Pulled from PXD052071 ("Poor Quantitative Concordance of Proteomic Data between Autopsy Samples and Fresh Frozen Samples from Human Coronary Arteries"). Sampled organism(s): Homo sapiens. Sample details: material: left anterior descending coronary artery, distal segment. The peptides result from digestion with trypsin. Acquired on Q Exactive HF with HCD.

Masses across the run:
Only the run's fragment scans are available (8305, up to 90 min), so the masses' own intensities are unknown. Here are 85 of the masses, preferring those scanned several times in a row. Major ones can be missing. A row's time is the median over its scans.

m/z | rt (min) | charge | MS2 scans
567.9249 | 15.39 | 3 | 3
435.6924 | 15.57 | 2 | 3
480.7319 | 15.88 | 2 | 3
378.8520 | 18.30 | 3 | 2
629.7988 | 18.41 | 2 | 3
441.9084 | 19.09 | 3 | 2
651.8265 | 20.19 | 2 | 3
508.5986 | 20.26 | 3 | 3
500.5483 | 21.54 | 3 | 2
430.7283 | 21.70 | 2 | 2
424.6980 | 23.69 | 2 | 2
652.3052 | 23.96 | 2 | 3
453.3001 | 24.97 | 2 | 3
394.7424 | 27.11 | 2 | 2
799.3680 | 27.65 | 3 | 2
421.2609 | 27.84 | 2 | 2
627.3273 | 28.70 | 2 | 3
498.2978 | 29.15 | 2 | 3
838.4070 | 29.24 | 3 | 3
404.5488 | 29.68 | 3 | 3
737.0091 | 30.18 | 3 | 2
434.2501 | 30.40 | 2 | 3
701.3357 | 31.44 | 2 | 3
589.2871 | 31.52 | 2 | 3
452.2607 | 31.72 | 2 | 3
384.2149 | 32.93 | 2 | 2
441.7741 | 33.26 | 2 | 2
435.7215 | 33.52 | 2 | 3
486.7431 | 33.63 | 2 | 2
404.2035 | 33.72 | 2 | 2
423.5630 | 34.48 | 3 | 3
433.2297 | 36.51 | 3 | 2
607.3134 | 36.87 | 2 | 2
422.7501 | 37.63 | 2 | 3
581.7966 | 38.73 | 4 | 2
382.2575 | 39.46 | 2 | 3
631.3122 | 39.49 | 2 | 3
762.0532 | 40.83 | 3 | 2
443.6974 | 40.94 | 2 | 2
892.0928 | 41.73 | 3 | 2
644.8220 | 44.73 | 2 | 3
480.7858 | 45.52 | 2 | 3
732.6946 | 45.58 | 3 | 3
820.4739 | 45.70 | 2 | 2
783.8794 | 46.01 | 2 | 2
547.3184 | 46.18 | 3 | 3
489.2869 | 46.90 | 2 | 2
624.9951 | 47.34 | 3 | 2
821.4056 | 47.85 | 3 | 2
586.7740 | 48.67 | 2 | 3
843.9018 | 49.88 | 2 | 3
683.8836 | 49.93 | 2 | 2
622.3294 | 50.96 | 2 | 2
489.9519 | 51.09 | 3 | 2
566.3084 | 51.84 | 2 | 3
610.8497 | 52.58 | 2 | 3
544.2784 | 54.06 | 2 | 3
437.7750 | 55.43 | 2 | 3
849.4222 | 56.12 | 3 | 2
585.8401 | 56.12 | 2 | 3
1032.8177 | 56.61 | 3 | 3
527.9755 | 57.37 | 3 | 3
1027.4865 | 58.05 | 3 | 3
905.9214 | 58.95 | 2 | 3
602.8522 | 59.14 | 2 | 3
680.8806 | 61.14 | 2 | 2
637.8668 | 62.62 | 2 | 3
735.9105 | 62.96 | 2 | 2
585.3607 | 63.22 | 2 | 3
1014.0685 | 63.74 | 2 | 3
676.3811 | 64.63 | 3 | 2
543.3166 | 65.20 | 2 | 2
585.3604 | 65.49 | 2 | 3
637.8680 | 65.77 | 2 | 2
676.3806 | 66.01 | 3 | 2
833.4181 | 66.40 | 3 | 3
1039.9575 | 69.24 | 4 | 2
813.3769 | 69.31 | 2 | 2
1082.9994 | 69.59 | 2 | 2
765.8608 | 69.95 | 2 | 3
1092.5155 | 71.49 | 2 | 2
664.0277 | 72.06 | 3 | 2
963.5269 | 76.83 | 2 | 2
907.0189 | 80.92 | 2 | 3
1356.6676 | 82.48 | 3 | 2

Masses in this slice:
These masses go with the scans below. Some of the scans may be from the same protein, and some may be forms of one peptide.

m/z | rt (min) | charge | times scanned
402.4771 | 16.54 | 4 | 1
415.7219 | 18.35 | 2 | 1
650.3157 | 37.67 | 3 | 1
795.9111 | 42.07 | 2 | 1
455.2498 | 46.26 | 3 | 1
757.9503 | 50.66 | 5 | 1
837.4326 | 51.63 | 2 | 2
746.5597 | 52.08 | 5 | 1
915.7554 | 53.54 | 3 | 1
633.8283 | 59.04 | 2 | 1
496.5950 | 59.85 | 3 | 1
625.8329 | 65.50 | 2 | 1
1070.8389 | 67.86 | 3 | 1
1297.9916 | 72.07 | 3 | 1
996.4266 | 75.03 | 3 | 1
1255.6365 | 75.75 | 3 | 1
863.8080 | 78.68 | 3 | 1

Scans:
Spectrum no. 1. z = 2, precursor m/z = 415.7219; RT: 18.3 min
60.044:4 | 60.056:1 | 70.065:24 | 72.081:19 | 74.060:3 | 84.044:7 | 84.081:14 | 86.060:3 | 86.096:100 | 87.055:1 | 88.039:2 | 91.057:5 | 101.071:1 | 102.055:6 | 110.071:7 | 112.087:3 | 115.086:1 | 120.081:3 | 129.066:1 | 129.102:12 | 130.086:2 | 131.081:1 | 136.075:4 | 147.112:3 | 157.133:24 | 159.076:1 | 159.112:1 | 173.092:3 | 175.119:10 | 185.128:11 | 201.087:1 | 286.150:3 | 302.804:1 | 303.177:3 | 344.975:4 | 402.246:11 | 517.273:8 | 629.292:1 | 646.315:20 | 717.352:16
First choice: LAEDVQR
Certainty: 0.99
Protein: EMILIN-1 (EMILIN1, Q9Y6C2)
Interpreted peaks: 72.081 = immonium V, 84.044 = immonium E-H2O, 86.096 = immonium L/I, 88.039 = immonium D, 101.071 = immonium Q, 102.055 = immonium E, 112.087 = immonium R-NH3, 157.133 = a2, 173.092 = AE-CO internal, 175.119 = y1, 185.128 = b2, 201.087 = AE internal, 286.150 = y2-NH3, 303.177 = y2, 402.246 = y3, 517.273 = y4, 629.292 = y5-NH3, 646.315 = y5, 717.352 = y6

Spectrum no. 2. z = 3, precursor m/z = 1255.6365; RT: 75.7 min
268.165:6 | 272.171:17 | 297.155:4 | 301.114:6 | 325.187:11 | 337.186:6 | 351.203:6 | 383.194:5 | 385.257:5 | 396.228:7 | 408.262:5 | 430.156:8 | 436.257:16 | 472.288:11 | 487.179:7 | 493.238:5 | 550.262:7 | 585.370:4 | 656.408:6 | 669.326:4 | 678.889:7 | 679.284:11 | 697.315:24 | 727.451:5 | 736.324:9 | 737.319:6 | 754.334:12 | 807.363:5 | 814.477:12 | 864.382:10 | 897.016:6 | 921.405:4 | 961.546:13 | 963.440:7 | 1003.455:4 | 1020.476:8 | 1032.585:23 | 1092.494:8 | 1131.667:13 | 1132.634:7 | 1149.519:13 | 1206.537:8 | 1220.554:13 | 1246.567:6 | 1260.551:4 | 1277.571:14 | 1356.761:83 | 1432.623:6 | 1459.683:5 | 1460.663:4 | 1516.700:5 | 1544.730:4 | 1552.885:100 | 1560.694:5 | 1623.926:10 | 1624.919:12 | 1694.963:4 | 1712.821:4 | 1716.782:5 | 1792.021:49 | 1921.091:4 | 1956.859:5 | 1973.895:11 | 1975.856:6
First choice: DGQEGPIGPP(+15.99)GPQGEQGVEGAPAAPVPQVAFSAALSLPR
Certainty: 0.65
Protein: EMILIN-1 (EMILIN1, Q9Y6C2), if the peptide is right
Interpreted peaks: 268.165 = GPI internal, 272.171 = y2, 297.155 = GAPA internal, 301.114 = b3, 325.187 = VPQ internal, 337.186 = PAAP internal, 385.257 = y3, 430.156 = b4, 436.257 = PAAPV internal, 472.288 = y4, 487.179 = b5, 493.238 = PP(+15.99)GPQ internal, 550.262 = PP(+15.99)GPQG internal, 585.370 = y5, 656.408 = y6, 678.889 = y13++, 697.315 = b7, 727.451 = y7, 736.324 = b8-H2O, 737.319 = b8-NH3, 754.334 = b8, 814.477 = y8, 961.546 = y9, 1003.455 = b11-H2O, 1032.585 = y10, 1131.667 = y11, 1246.567 = b13, 1356.761 = y13, 1432.623 = b15, 1552.885 = y15, 1560.694 = b16, 1623.926 = y16, 1624.919 = y16 iso1, 1694.963 = y17, 1716.782 = b18, 1792.021 = y18, 1956.859 = b21-NH3, 1973.895 = b21

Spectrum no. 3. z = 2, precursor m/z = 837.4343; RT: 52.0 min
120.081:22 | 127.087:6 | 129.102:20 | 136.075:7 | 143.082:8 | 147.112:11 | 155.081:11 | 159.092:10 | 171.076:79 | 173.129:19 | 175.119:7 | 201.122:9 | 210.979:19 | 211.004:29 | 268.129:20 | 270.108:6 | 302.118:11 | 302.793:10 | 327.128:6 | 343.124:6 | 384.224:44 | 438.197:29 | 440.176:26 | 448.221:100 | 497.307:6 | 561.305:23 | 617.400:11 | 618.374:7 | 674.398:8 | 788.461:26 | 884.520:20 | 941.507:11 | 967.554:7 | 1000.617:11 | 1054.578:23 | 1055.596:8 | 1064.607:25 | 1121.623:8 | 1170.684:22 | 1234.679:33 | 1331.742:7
First choice: GDP(+15.99)GPP(+15.99)GPPPVILP(+15.99)GMK
Certainty: 0.65
Close rivals: GDP(+15.99)GPP(+15.99)GPPPVILPGM(+15.99)K (0.05)
Protein: Collagen alpha-2(IV) chain (COL4A2, P08572), if the peptide is right
Interpreted peaks for the leading candidate: 129.102 = y1-H2O, 147.112 = y1, 268.129 = P(+15.99)GP internal, 302.118 = P(+15.99)GM internal, 343.124 = b4, 438.197 = P(+15.99)GPP(+15.99)G internal, 440.176 = b5, 448.221 = y4, 561.305 = y5, 617.400 = PPPVIL internal, 674.398 = y6, 967.554 = y9, 1064.607 = y10, 1121.623 = y11, 1234.679 = y12, 1331.742 = y13

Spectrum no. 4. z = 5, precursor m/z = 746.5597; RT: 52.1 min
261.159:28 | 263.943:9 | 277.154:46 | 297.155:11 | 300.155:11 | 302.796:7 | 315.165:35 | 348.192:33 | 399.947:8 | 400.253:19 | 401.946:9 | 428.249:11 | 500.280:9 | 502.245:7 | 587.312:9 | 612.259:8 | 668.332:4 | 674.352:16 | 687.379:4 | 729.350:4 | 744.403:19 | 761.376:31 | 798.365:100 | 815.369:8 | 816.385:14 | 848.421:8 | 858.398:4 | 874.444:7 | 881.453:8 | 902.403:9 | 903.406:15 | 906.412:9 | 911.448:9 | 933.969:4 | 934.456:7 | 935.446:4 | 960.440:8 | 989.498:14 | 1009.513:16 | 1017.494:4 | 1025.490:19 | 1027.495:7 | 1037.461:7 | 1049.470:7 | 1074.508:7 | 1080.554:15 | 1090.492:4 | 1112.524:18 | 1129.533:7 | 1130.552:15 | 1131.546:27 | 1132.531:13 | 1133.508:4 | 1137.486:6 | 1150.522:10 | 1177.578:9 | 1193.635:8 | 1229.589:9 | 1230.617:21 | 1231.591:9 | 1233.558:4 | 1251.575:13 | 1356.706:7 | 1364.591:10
First choice: LYAVEISDHPGEHEVGEPEFHYIAGAHGNEVLGR
Certainty: 0.90
Protein: Inactive carboxypeptidase-like protein X2 (CPXM2, Q8N436)
Interpreted peaks: 277.154 = b2, 300.155 = AVE internal, 348.192 = b3, 687.379 = y6, 744.403 = y7, 858.398 = b16-H2O++, 881.453 = y8, 933.969 = y17++, 989.498 = y18-H2O++, 1009.513 = y10, 1080.554 = y11, 1132.531 = y21-NH3++, 1193.635 = y12, 1356.706 = y13

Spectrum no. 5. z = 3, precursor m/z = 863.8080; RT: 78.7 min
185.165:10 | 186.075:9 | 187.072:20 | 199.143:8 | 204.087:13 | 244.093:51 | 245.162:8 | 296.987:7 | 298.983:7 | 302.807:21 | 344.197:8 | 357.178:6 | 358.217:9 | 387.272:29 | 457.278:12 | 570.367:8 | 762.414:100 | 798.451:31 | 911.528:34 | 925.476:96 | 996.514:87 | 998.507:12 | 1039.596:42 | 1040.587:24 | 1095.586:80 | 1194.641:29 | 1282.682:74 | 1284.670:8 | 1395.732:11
First choice: IPFVLGGNLQGGELVVAYPYDLVR
Certainty: 0.99
Protein: Inactive carboxypeptidase-like protein X2 (CPXM2, Q8N436)
Interpreted peaks: 187.072 = GE internal, 199.143 = VV internal, 244.093 = GGE internal, 344.197 = PFV internal, 357.178 = GGEL internal, 358.217 = b3, 387.272 = y3, 457.278 = b4, 570.367 = b5, 762.414 = y6, 798.451 = b8, 911.528 = b9, 925.476 = y7, 996.514 = y8, 1039.596 = b10, 1095.586 = y9, 1194.641 = y10, 1282.682 = b13

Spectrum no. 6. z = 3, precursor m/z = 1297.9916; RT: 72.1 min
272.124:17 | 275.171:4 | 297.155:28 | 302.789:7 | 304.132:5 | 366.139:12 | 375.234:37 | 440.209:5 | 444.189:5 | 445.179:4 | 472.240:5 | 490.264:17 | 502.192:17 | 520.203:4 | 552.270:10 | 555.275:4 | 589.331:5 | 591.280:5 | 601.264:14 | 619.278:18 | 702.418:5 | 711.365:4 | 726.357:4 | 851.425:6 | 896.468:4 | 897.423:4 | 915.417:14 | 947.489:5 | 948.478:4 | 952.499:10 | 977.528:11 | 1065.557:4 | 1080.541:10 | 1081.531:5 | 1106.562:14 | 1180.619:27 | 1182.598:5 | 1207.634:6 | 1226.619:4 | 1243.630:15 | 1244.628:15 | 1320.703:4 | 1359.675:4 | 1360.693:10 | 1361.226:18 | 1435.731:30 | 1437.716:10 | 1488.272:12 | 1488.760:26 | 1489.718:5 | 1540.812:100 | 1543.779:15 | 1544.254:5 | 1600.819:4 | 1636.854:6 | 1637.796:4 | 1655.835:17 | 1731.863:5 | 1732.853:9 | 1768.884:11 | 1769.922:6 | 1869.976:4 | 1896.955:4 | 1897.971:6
First choice: GVN(+0.98)VTM(+15.99)PAQPGTPPLSSTQLQIDPSLHEFQLVDLSR selected as M+2
Certainty: 0.90
Protein: Basement membrane-specific heparan sulfate proteoglycan core protein (HSPG2, P98160)
Interpreted peaks: 272.124 = b3, 297.155 = PAQ internal, 375.234 = y3, 444.189 = M(+15.99)PAQ internal, 472.240 = b5, 490.264 = y4, 555.275 = b6-CH4SO, 589.331 = y5, 591.280 = a6, 601.264 = b6-H2O, 619.278 = b6, 702.418 = y6, 851.425 = b9-CH4SO, 897.423 = b9-H2O, 915.417 = b9, 948.478 = b10-CH4SO, 977.528 = y8, 1226.619 = y10-NH3, 1243.630 = y10, 1244.628 = y10 iso1, 1360.693 = y24++, 1488.272 = y27++, 1540.812 = y13, 1543.779 = y28-NH3++, 1637.796 = y14-H2O, 1655.835 = y14, 1896.955 = y16, 1897.971 = y16 iso1

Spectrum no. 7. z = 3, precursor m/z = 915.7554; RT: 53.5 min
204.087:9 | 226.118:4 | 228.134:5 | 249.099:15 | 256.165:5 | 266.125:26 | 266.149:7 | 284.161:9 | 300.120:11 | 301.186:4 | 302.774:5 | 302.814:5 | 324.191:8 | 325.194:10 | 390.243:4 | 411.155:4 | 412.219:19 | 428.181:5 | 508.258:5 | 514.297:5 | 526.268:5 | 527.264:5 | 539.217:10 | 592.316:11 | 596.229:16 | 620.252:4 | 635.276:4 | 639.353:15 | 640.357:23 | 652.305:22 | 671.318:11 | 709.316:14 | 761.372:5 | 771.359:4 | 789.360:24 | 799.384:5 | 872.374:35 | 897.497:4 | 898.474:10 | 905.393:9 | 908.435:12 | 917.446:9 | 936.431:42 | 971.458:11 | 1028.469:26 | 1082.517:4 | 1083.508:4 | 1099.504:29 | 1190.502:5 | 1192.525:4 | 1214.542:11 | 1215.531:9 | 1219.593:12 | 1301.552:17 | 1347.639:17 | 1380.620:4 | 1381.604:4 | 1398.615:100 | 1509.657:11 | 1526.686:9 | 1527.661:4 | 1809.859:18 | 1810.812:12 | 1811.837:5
First choice: HQGSELHFPSVQPSDAGVYIC(+57.02)TC(+57.02)R
Certainty: 0.99
Protein: Basement membrane-specific heparan sulfate proteoglycan core protein (HSPG2, P98160)
Interpreted peaks: 226.118 = QP internal, 228.134 = VQ internal, 249.099 = b2-NH3, 266.125 = b2, 266.149 = PSV-H2O internal, 284.161 = PSV internal, 300.120 = PSD internal, 412.219 = PSVQ internal, 428.181 = y6-NH3++, 527.264 = ELHF internal, 539.217 = b5, 596.229 = y4, 635.276 = b6-NH3, 652.305 = b6, 709.316 = y5, 761.372 = a7, 771.359 = b7-H2O, 789.360 = b7, 872.374 = y6, 908.435 = a8, 936.431 = b8, 971.458 = y7, 1028.469 = y8, 1099.504 = y9, 1214.542 = y10, 1219.593 = b11, 1301.552 = y11, 1347.639 = b12, 1380.620 = y12-H2O, 1381.604 = y12-NH3, 1398.615 = y12, 1509.657 = y13-NH3, 1526.686 = y13, 1809.859 = y16

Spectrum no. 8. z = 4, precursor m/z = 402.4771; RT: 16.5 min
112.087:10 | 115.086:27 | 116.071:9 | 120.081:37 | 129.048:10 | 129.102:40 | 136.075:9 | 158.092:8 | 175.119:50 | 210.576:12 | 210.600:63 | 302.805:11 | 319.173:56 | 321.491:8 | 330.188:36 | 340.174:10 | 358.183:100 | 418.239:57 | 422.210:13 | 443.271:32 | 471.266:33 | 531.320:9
First choice: RGGSLPSRHQIVGSR
Certainty: 0.90
Protein: Basement membrane-specific heparan sulfate proteoglycan core protein (HSPG2, P98160)
Interpreted peaks: 112.087 = immonium R-NH3, 158.092 = y1-NH3, 175.119 = y1, 319.173 = y3, 330.188 = a4, 340.174 = b4-H2O, 358.183 = b4, 418.239 = y4, 443.271 = a5, 471.266 = b5, 531.320 = y5

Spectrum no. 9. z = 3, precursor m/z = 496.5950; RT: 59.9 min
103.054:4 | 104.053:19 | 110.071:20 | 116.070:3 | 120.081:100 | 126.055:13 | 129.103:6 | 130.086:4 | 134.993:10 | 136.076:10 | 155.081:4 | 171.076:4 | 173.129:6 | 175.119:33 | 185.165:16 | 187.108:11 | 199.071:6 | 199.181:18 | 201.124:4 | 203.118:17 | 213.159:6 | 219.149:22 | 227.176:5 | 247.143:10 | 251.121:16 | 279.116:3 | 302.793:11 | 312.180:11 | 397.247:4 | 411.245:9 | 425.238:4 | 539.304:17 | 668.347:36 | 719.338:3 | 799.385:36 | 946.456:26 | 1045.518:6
First choice: ESLIVFMEQVHR
Certainty: 0.99
Protein: Inactive carboxypeptidase-like protein X2 (CPXM2, Q8N436)
Interpreted peaks: 104.053 = immonium M, 110.071 = immonium H, 120.081 = immonium F, 173.129 = SL-CO internal, 175.119 = y1, 185.165 = IV-CO internal, 199.071 = b2-H2O, 199.181 = LI-CO internal, 201.124 = SL internal, 213.159 = IV internal, 219.149 = VF-CO internal, 227.176 = LI internal, 247.143 = VF internal, 251.121 = FM-CO internal, 279.116 = FM internal, 312.180 = y2, 411.245 = y3, 425.238 = b4-H2O, 539.304 = y4, 668.347 = y5, 799.385 = y6, 946.456 = y7, 1045.518 = y8

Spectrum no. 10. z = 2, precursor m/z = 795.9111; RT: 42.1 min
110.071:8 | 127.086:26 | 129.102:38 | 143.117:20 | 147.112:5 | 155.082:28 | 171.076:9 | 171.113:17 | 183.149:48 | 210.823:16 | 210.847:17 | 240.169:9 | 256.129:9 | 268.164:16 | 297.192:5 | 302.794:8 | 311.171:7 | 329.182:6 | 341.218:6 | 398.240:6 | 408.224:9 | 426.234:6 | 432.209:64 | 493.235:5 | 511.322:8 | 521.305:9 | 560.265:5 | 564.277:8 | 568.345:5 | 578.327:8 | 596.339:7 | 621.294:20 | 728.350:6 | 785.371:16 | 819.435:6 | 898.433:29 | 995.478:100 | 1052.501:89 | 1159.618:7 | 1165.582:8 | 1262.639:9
First choice: no confident match

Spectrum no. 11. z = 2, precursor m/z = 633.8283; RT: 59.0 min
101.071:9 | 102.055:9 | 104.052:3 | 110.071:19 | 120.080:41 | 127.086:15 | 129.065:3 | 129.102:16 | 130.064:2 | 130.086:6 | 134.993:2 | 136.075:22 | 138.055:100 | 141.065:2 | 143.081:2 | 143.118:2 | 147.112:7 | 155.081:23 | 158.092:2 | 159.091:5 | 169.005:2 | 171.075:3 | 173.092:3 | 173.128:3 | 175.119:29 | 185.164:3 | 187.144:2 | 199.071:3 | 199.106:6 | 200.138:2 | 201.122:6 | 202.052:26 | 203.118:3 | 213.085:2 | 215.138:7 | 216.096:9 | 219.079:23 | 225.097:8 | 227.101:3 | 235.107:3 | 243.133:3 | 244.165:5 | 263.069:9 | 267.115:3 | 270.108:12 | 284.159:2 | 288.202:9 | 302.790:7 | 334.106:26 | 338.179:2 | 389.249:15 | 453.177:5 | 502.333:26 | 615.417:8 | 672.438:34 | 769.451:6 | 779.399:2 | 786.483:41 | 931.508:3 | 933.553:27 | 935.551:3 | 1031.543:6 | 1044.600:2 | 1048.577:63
First choice: AM(+15.99)DFNGILTIR
Certainty: 0.99
Protein: Basement membrane-specific heparan sulfate proteoglycan core protein (HSPG2, P98160)
Interpreted peaks: 104.052 = immonium M, 120.080 = immonium F, 155.081 = b2-CH4SO, 158.092 = y1-NH3, 175.119 = y1, 187.144 = LT-CO internal, 215.138 = LT internal, 219.079 = b2, 263.069 = M(+15.99)D internal, 270.108 = b3-CH4SO, 288.202 = y2, 334.106 = b3, 389.249 = y3, 502.333 = y4, 615.417 = y5, 672.438 = y6, 769.451 = y7-NH3, 786.483 = y7, 933.553 = y8, 1031.543 = y9-NH3, 1048.577 = y9

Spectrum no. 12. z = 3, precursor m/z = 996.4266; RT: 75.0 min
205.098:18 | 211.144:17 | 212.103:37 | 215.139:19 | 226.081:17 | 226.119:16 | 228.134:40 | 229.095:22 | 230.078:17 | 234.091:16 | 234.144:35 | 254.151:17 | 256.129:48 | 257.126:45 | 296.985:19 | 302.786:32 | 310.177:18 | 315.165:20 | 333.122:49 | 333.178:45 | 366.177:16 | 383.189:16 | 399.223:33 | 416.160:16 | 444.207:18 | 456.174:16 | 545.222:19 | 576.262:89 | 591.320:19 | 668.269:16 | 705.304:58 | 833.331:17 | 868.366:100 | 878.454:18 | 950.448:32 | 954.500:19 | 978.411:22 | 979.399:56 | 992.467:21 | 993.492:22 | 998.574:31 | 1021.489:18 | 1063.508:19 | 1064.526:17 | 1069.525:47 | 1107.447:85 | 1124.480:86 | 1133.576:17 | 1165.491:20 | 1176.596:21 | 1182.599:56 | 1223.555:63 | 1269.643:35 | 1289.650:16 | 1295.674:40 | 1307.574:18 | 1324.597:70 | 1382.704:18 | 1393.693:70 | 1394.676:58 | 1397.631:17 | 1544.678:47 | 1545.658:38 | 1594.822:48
First choice: NSMTFSGPVEDMFGYTVQQYENEEGK
Certainty: 0.90
Protein: Integrin alpha-1 (ITGA1, P56199)
Interpreted peaks: 205.098 = FG internal, 228.134 = VQ internal, 254.151 = GPV internal, 257.126 = QQ internal, 315.165 = y3-H2O, 333.122 = b3, 333.178 = y3, 383.189 = GPVE internal, 416.160 = b4-H2O, 444.207 = y4-H2O, 576.262 = y5, 668.269 = b6, 705.304 = y6, 868.366 = y7, 978.411 = y8-H2O, 979.399 = y8-NH3, 1107.447 = y9-NH3, 1124.480 = y9, 1165.491 = b11, 1223.555 = y10, 1307.574 = y11-NH3, 1324.597 = y11, 1544.678 = y13

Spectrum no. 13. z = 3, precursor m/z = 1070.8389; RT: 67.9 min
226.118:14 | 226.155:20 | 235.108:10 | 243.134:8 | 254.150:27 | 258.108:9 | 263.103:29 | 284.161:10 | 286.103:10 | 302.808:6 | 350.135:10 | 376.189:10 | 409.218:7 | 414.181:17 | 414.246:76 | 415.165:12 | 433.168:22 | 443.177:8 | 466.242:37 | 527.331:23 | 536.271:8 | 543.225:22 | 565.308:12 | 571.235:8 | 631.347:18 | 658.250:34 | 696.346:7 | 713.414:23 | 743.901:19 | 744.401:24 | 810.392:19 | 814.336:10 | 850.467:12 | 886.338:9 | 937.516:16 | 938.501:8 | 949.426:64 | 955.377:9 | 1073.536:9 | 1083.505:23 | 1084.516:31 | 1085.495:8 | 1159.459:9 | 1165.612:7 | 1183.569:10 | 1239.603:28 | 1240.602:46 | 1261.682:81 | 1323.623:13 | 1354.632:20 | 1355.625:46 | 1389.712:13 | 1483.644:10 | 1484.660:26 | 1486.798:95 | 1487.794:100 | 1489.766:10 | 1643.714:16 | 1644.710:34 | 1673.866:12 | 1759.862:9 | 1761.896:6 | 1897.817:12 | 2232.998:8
First choice: FN(+0.98)STLGPSEEQEESWPGAPGGLSHWLPAAR selected as M+2
Certainty: 0.90
Protein: EMILIN-1 (EMILIN1, Q9Y6C2)
Interpreted peaks: 226.118 = PGA internal, 235.108 = a2, 263.103 = b2, 350.135 = b3, 414.246 = y4, 433.168 = b4-H2O, 443.177 = PSEE internal, 527.331 = y5, 571.235 = PSEEQ internal, 631.347 = y12++, 713.414 = y6, 743.901 = y15++, 744.401 = y15++ iso1, 850.467 = y7, 937.516 = y8, 1073.536 = y20++, 1261.682 = y12, 1486.798 = y15, 1487.794 = y15 iso1

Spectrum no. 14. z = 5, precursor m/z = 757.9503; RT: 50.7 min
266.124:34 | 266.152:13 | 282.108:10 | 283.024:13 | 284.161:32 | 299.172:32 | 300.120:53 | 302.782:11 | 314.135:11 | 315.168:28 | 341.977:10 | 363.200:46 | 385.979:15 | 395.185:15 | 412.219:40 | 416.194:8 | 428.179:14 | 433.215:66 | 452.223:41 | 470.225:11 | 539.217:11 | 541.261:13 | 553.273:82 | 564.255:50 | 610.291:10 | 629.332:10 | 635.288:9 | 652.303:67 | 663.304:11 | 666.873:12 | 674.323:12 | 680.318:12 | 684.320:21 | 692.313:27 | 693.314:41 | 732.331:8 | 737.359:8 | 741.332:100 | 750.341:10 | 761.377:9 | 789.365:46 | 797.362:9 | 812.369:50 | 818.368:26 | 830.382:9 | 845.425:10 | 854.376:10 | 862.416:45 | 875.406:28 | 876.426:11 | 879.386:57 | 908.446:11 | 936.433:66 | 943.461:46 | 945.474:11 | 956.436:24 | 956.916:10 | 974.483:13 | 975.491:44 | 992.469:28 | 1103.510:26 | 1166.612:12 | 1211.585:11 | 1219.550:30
First choice: HQGSELHFPSVQPSDAGVYIC(+57.02)TC(+57.02)RNLHQSN(+0.98)TSR selected as M+2
Certainty: 0.85
Close rivals: HQGSELHFPSVQPSDAGVYIC(+57.02)TC(+57.02)RNLHQ(+0.98)SNTSR selected as M+2 (0.05)
Protein: Basement membrane-specific heparan sulfate proteoglycan core protein (HSPG2, P98160)
Interpreted peaks for the leading candidate: 266.124 = b2, 282.108 = PSD-H2O internal, 284.161 = PSV internal, 300.120 = PSD internal, 315.168 = SVQ internal, 363.200 = y3, 395.185 = b7++, 412.219 = PSVQ internal, 428.179 = QPSD internal, 539.217 = b5, 610.291 = b11++, 635.288 = b6-NH3, 652.303 = b6, 674.323 = b12++, 693.314 = y6, 789.365 = b7, 812.369 = y7-H2O, 830.382 = y7, 879.386 = b17-NH3++, 936.433 = b8, 943.461 = y8, 1103.510 = b10-NH3

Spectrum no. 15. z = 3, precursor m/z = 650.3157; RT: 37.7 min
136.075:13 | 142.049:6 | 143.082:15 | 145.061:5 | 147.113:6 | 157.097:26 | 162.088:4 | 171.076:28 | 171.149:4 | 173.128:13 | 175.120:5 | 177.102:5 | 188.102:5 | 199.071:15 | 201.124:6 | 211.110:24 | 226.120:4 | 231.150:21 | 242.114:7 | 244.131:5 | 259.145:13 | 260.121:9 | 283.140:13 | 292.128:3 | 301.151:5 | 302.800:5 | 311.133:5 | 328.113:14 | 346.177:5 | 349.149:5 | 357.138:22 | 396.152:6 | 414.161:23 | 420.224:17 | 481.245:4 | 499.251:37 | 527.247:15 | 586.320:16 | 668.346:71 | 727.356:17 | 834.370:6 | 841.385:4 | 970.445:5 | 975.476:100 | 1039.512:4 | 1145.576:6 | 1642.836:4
First choice: GVSGFP(+15.99)GADGIP(+15.99)GHPGQGGPR
Certainty: 0.35
Protein: Collagen alpha-2(IV) chain (COL4A2, P08572), if the peptide is right
Interpreted peaks: 157.097 = b2, 175.120 = y1, 226.120 = b3-H2O, 242.114 = P(+15.99)GA internal, 244.131 = b3, 283.140 = b4-H2O, 292.128 = SGF internal, 301.151 = b4, 357.138 = P(+15.99)GAD internal, 414.161 = P(+15.99)GADG internal, 527.247 = P(+15.99)GADGI internal, 668.346 = y7, 975.476 = y10, 1145.576 = y12

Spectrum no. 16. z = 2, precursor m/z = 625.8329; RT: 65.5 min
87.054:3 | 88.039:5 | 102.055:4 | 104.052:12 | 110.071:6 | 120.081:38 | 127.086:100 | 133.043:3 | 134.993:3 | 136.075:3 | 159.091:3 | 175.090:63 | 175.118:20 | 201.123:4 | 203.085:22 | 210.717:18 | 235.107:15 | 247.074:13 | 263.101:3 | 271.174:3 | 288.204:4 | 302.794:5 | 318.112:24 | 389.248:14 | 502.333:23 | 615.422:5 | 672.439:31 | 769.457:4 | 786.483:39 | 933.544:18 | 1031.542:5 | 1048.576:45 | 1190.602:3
Compared with scan 11, this peptide measures about 15.99 Da lighter. The peaks in common include that scan's y2, y3, y4, y5, y6, y7, y8 and y9. Moved by the same mass: scan 11's b2 to 203.085, b3 to 318.112.
First choice: AMDFNGILTIR
Certainty: 0.99
Protein: Basement membrane-specific heparan sulfate proteoglycan core protein (HSPG2, P98160)
Interpreted peaks: 87.054 = immonium N, 88.039 = immonium D, 104.052 = immonium M, 120.081 = immonium F, 175.090 = a2, 175.118 = y1, 203.085 = b2, 235.107 = DF-CO internal, 247.074 = MD internal, 263.101 = DF internal, 271.174 = y2-NH3, 288.204 = y2, 318.112 = b3, 389.248 = y3, 502.333 = y4, 615.422 = y5, 672.439 = y6, 769.457 = y7-NH3, 786.483 = y7, 933.544 = y8, 1031.542 = y9-NH3, 1048.576 = y9

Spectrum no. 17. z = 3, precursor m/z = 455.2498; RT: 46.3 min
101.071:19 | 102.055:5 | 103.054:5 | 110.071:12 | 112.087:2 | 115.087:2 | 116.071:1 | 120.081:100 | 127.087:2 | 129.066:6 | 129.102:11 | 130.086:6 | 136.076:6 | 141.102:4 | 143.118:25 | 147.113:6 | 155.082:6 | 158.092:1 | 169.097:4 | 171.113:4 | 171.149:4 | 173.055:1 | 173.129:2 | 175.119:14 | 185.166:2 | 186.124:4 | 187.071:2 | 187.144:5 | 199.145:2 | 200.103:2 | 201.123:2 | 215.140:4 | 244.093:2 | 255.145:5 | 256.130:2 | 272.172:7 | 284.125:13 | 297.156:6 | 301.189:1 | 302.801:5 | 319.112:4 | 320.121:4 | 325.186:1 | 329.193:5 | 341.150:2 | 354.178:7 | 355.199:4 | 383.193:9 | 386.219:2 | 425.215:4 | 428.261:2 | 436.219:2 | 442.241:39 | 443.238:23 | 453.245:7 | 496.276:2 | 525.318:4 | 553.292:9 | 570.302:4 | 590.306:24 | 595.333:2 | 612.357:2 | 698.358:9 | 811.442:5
First choice: GLPGEVLGAQP(+15.99)GPR
Certainty: 0.90
Protein: Collagen alpha-2(IV) chain (COL4A2, P08572)
Interpreted peaks: 101.071 = immonium Q, 102.055 = immonium E, 112.087 = immonium R-NH3, 143.118 = a2, 158.092 = y1-NH3, 171.113 = b2, 175.119 = y1, 255.145 = y2-NH3, 272.172 = y2, 284.125 = PGE internal, 325.186 = b4, 329.193 = y3, 383.193 = PGEV internal, 425.215 = y4-NH3, 436.219 = b5-H2O, 442.241 = y4, 496.276 = PGEVL internal, 553.292 = b6, 570.302 = y5, 698.358 = y7, 811.442 = y8

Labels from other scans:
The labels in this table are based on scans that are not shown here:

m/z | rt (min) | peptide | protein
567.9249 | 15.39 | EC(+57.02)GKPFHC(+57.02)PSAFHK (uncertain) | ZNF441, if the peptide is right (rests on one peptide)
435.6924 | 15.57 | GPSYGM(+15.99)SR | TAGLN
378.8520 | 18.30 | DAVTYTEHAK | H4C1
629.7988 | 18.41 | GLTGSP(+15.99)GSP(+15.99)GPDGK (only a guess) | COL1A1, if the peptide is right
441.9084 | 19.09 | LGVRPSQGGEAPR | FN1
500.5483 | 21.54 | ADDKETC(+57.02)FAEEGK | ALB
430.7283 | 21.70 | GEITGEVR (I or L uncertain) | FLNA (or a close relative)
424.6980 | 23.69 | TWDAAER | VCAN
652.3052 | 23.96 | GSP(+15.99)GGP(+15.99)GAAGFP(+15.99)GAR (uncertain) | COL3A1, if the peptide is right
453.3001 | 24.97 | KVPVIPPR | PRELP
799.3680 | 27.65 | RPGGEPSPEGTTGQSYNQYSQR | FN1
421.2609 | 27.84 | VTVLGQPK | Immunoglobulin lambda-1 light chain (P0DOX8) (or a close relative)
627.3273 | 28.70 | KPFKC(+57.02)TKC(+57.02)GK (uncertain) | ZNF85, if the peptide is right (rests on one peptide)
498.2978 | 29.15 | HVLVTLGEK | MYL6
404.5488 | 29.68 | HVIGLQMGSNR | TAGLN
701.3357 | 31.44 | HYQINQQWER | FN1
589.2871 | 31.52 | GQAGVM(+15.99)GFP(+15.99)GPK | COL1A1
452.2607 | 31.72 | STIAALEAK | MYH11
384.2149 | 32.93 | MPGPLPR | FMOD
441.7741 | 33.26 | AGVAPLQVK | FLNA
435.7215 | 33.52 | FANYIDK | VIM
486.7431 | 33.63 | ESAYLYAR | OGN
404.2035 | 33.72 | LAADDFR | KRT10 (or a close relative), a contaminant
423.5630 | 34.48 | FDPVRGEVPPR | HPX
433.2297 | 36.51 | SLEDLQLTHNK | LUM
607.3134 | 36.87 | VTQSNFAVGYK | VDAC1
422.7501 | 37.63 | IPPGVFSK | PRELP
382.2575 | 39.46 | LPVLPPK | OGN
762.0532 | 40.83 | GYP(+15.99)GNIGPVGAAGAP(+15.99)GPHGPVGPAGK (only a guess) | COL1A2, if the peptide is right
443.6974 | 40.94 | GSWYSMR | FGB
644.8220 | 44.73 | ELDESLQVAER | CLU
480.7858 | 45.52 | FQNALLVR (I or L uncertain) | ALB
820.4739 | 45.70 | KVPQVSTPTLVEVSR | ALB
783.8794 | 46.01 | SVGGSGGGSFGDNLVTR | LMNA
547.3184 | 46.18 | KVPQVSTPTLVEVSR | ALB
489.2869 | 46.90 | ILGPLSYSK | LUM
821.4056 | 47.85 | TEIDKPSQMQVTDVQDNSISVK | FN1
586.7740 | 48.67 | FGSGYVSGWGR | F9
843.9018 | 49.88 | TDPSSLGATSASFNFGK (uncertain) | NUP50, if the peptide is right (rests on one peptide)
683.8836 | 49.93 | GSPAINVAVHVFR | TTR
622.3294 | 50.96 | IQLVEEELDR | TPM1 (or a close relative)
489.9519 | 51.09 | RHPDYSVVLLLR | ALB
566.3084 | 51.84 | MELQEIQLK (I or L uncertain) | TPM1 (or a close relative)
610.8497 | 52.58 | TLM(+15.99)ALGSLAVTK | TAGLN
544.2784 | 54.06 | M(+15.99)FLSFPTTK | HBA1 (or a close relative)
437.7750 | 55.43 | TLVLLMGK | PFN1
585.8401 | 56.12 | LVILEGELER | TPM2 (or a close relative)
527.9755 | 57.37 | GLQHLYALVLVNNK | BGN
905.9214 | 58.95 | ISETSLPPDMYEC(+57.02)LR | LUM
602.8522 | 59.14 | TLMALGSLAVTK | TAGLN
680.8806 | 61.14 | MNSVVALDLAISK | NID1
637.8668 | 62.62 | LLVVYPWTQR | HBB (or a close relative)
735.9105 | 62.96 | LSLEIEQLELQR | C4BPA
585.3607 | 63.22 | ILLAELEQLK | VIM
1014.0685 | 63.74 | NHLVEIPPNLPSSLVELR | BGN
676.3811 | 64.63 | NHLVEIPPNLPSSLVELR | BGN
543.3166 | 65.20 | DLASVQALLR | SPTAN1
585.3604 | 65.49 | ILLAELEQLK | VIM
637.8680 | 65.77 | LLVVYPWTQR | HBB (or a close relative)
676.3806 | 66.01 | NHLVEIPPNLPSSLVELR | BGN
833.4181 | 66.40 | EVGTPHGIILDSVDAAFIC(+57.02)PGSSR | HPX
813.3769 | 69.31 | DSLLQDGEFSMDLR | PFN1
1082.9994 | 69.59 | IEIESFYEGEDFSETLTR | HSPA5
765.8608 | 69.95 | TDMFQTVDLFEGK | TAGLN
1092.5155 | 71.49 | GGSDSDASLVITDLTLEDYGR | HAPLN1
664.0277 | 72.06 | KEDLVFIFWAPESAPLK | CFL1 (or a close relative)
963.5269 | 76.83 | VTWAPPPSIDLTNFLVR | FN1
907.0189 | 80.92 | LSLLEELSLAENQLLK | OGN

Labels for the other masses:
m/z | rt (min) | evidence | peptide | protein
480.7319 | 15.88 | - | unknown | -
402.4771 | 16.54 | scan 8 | RGGSLPSRHQIVGSR | HSPG2
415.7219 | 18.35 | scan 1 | LAEDVQR | EMILIN1
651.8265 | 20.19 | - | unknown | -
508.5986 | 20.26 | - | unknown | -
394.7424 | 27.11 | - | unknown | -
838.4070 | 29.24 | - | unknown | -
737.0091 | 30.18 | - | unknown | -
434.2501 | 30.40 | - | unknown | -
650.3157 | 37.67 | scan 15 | GVSGFP(+15.99)GADGIP(+15.99)GHPGQGGPR (only a guess) | COL4A2, if the peptide is right
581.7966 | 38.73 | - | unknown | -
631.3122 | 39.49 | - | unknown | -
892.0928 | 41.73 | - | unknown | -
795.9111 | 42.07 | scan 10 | unknown | -
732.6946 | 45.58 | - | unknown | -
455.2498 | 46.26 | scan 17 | GLPGEVLGAQP(+15.99)GPR | COL4A2
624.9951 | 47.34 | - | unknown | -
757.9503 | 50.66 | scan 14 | HQGSELHFPSVQPSDAGVYIC(+57.02)TC(+57.02)RNLHQSN(+0.98)TSR selected as M+2 | HSPG2
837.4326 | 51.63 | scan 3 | GDP(+15.99)GPP(+15.99)GPPPVILP(+15.99)GMK (uncertain) | COL4A2, if the peptide is right
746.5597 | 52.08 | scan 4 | LYAVEISDHPGEHEVGEPEFHYIAGAHGNEVLGR | CPXM2
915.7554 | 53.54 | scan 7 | HQGSELHFPSVQPSDAGVYIC(+57.02)TC(+57.02)R | HSPG2
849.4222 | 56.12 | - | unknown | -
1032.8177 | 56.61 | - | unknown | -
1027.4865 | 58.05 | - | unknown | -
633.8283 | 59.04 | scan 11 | AM(+15.99)DFNGILTIR | HSPG2
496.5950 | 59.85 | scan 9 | ESLIVFMEQVHR | CPXM2
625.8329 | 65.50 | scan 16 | AMDFNGILTIR | HSPG2
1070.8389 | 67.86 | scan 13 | FN(+0.98)STLGPSEEQEESWPGAPGGLSHWLPAAR selected as M+2 | EMILIN1
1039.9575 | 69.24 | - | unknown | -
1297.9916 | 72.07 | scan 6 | GVN(+0.98)VTM(+15.99)PAQPGTPPLSSTQLQIDPSLHEFQLVDLSR selected as M+2 | HSPG2
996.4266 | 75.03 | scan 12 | NSMTFSGPVEDMFGYTVQQYENEEGK | ITGA1
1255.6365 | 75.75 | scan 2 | DGQEGPIGPP(+15.99)GPQGEQGVEGAPAAPVPQVAFSAALSLPR (uncertain) | EMILIN1, if the peptide is right
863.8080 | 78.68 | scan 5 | IPFVLGGNLQGGELVVAYPYDLVR | CPXM2
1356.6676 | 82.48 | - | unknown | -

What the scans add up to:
- Scans 1 and 13: 2 peptides of EMILIN-1 (EMILIN1, Q9Y6C2). These scans cover residues 206-212 and 414-443 of its 1016 residues. Scan 2 may belong here too.
- Scans 4, 5 and 9: 3 peptides of Inactive carboxypeptidase-like protein X2 (CPXM2, Q8N436). These scans cover residues 353-386, 508-531 and 631-642 of its 756 residues.
- Scans 6, 7, 8, 11, 14 and 16: 5 peptides of Basement membrane-specific heparan sulfate proteoglycan core protein (HSPG2, P98160). These scans cover residues 552-587, 1726-1758, 1818-1828 and 2570-2584 of its 4391 residues.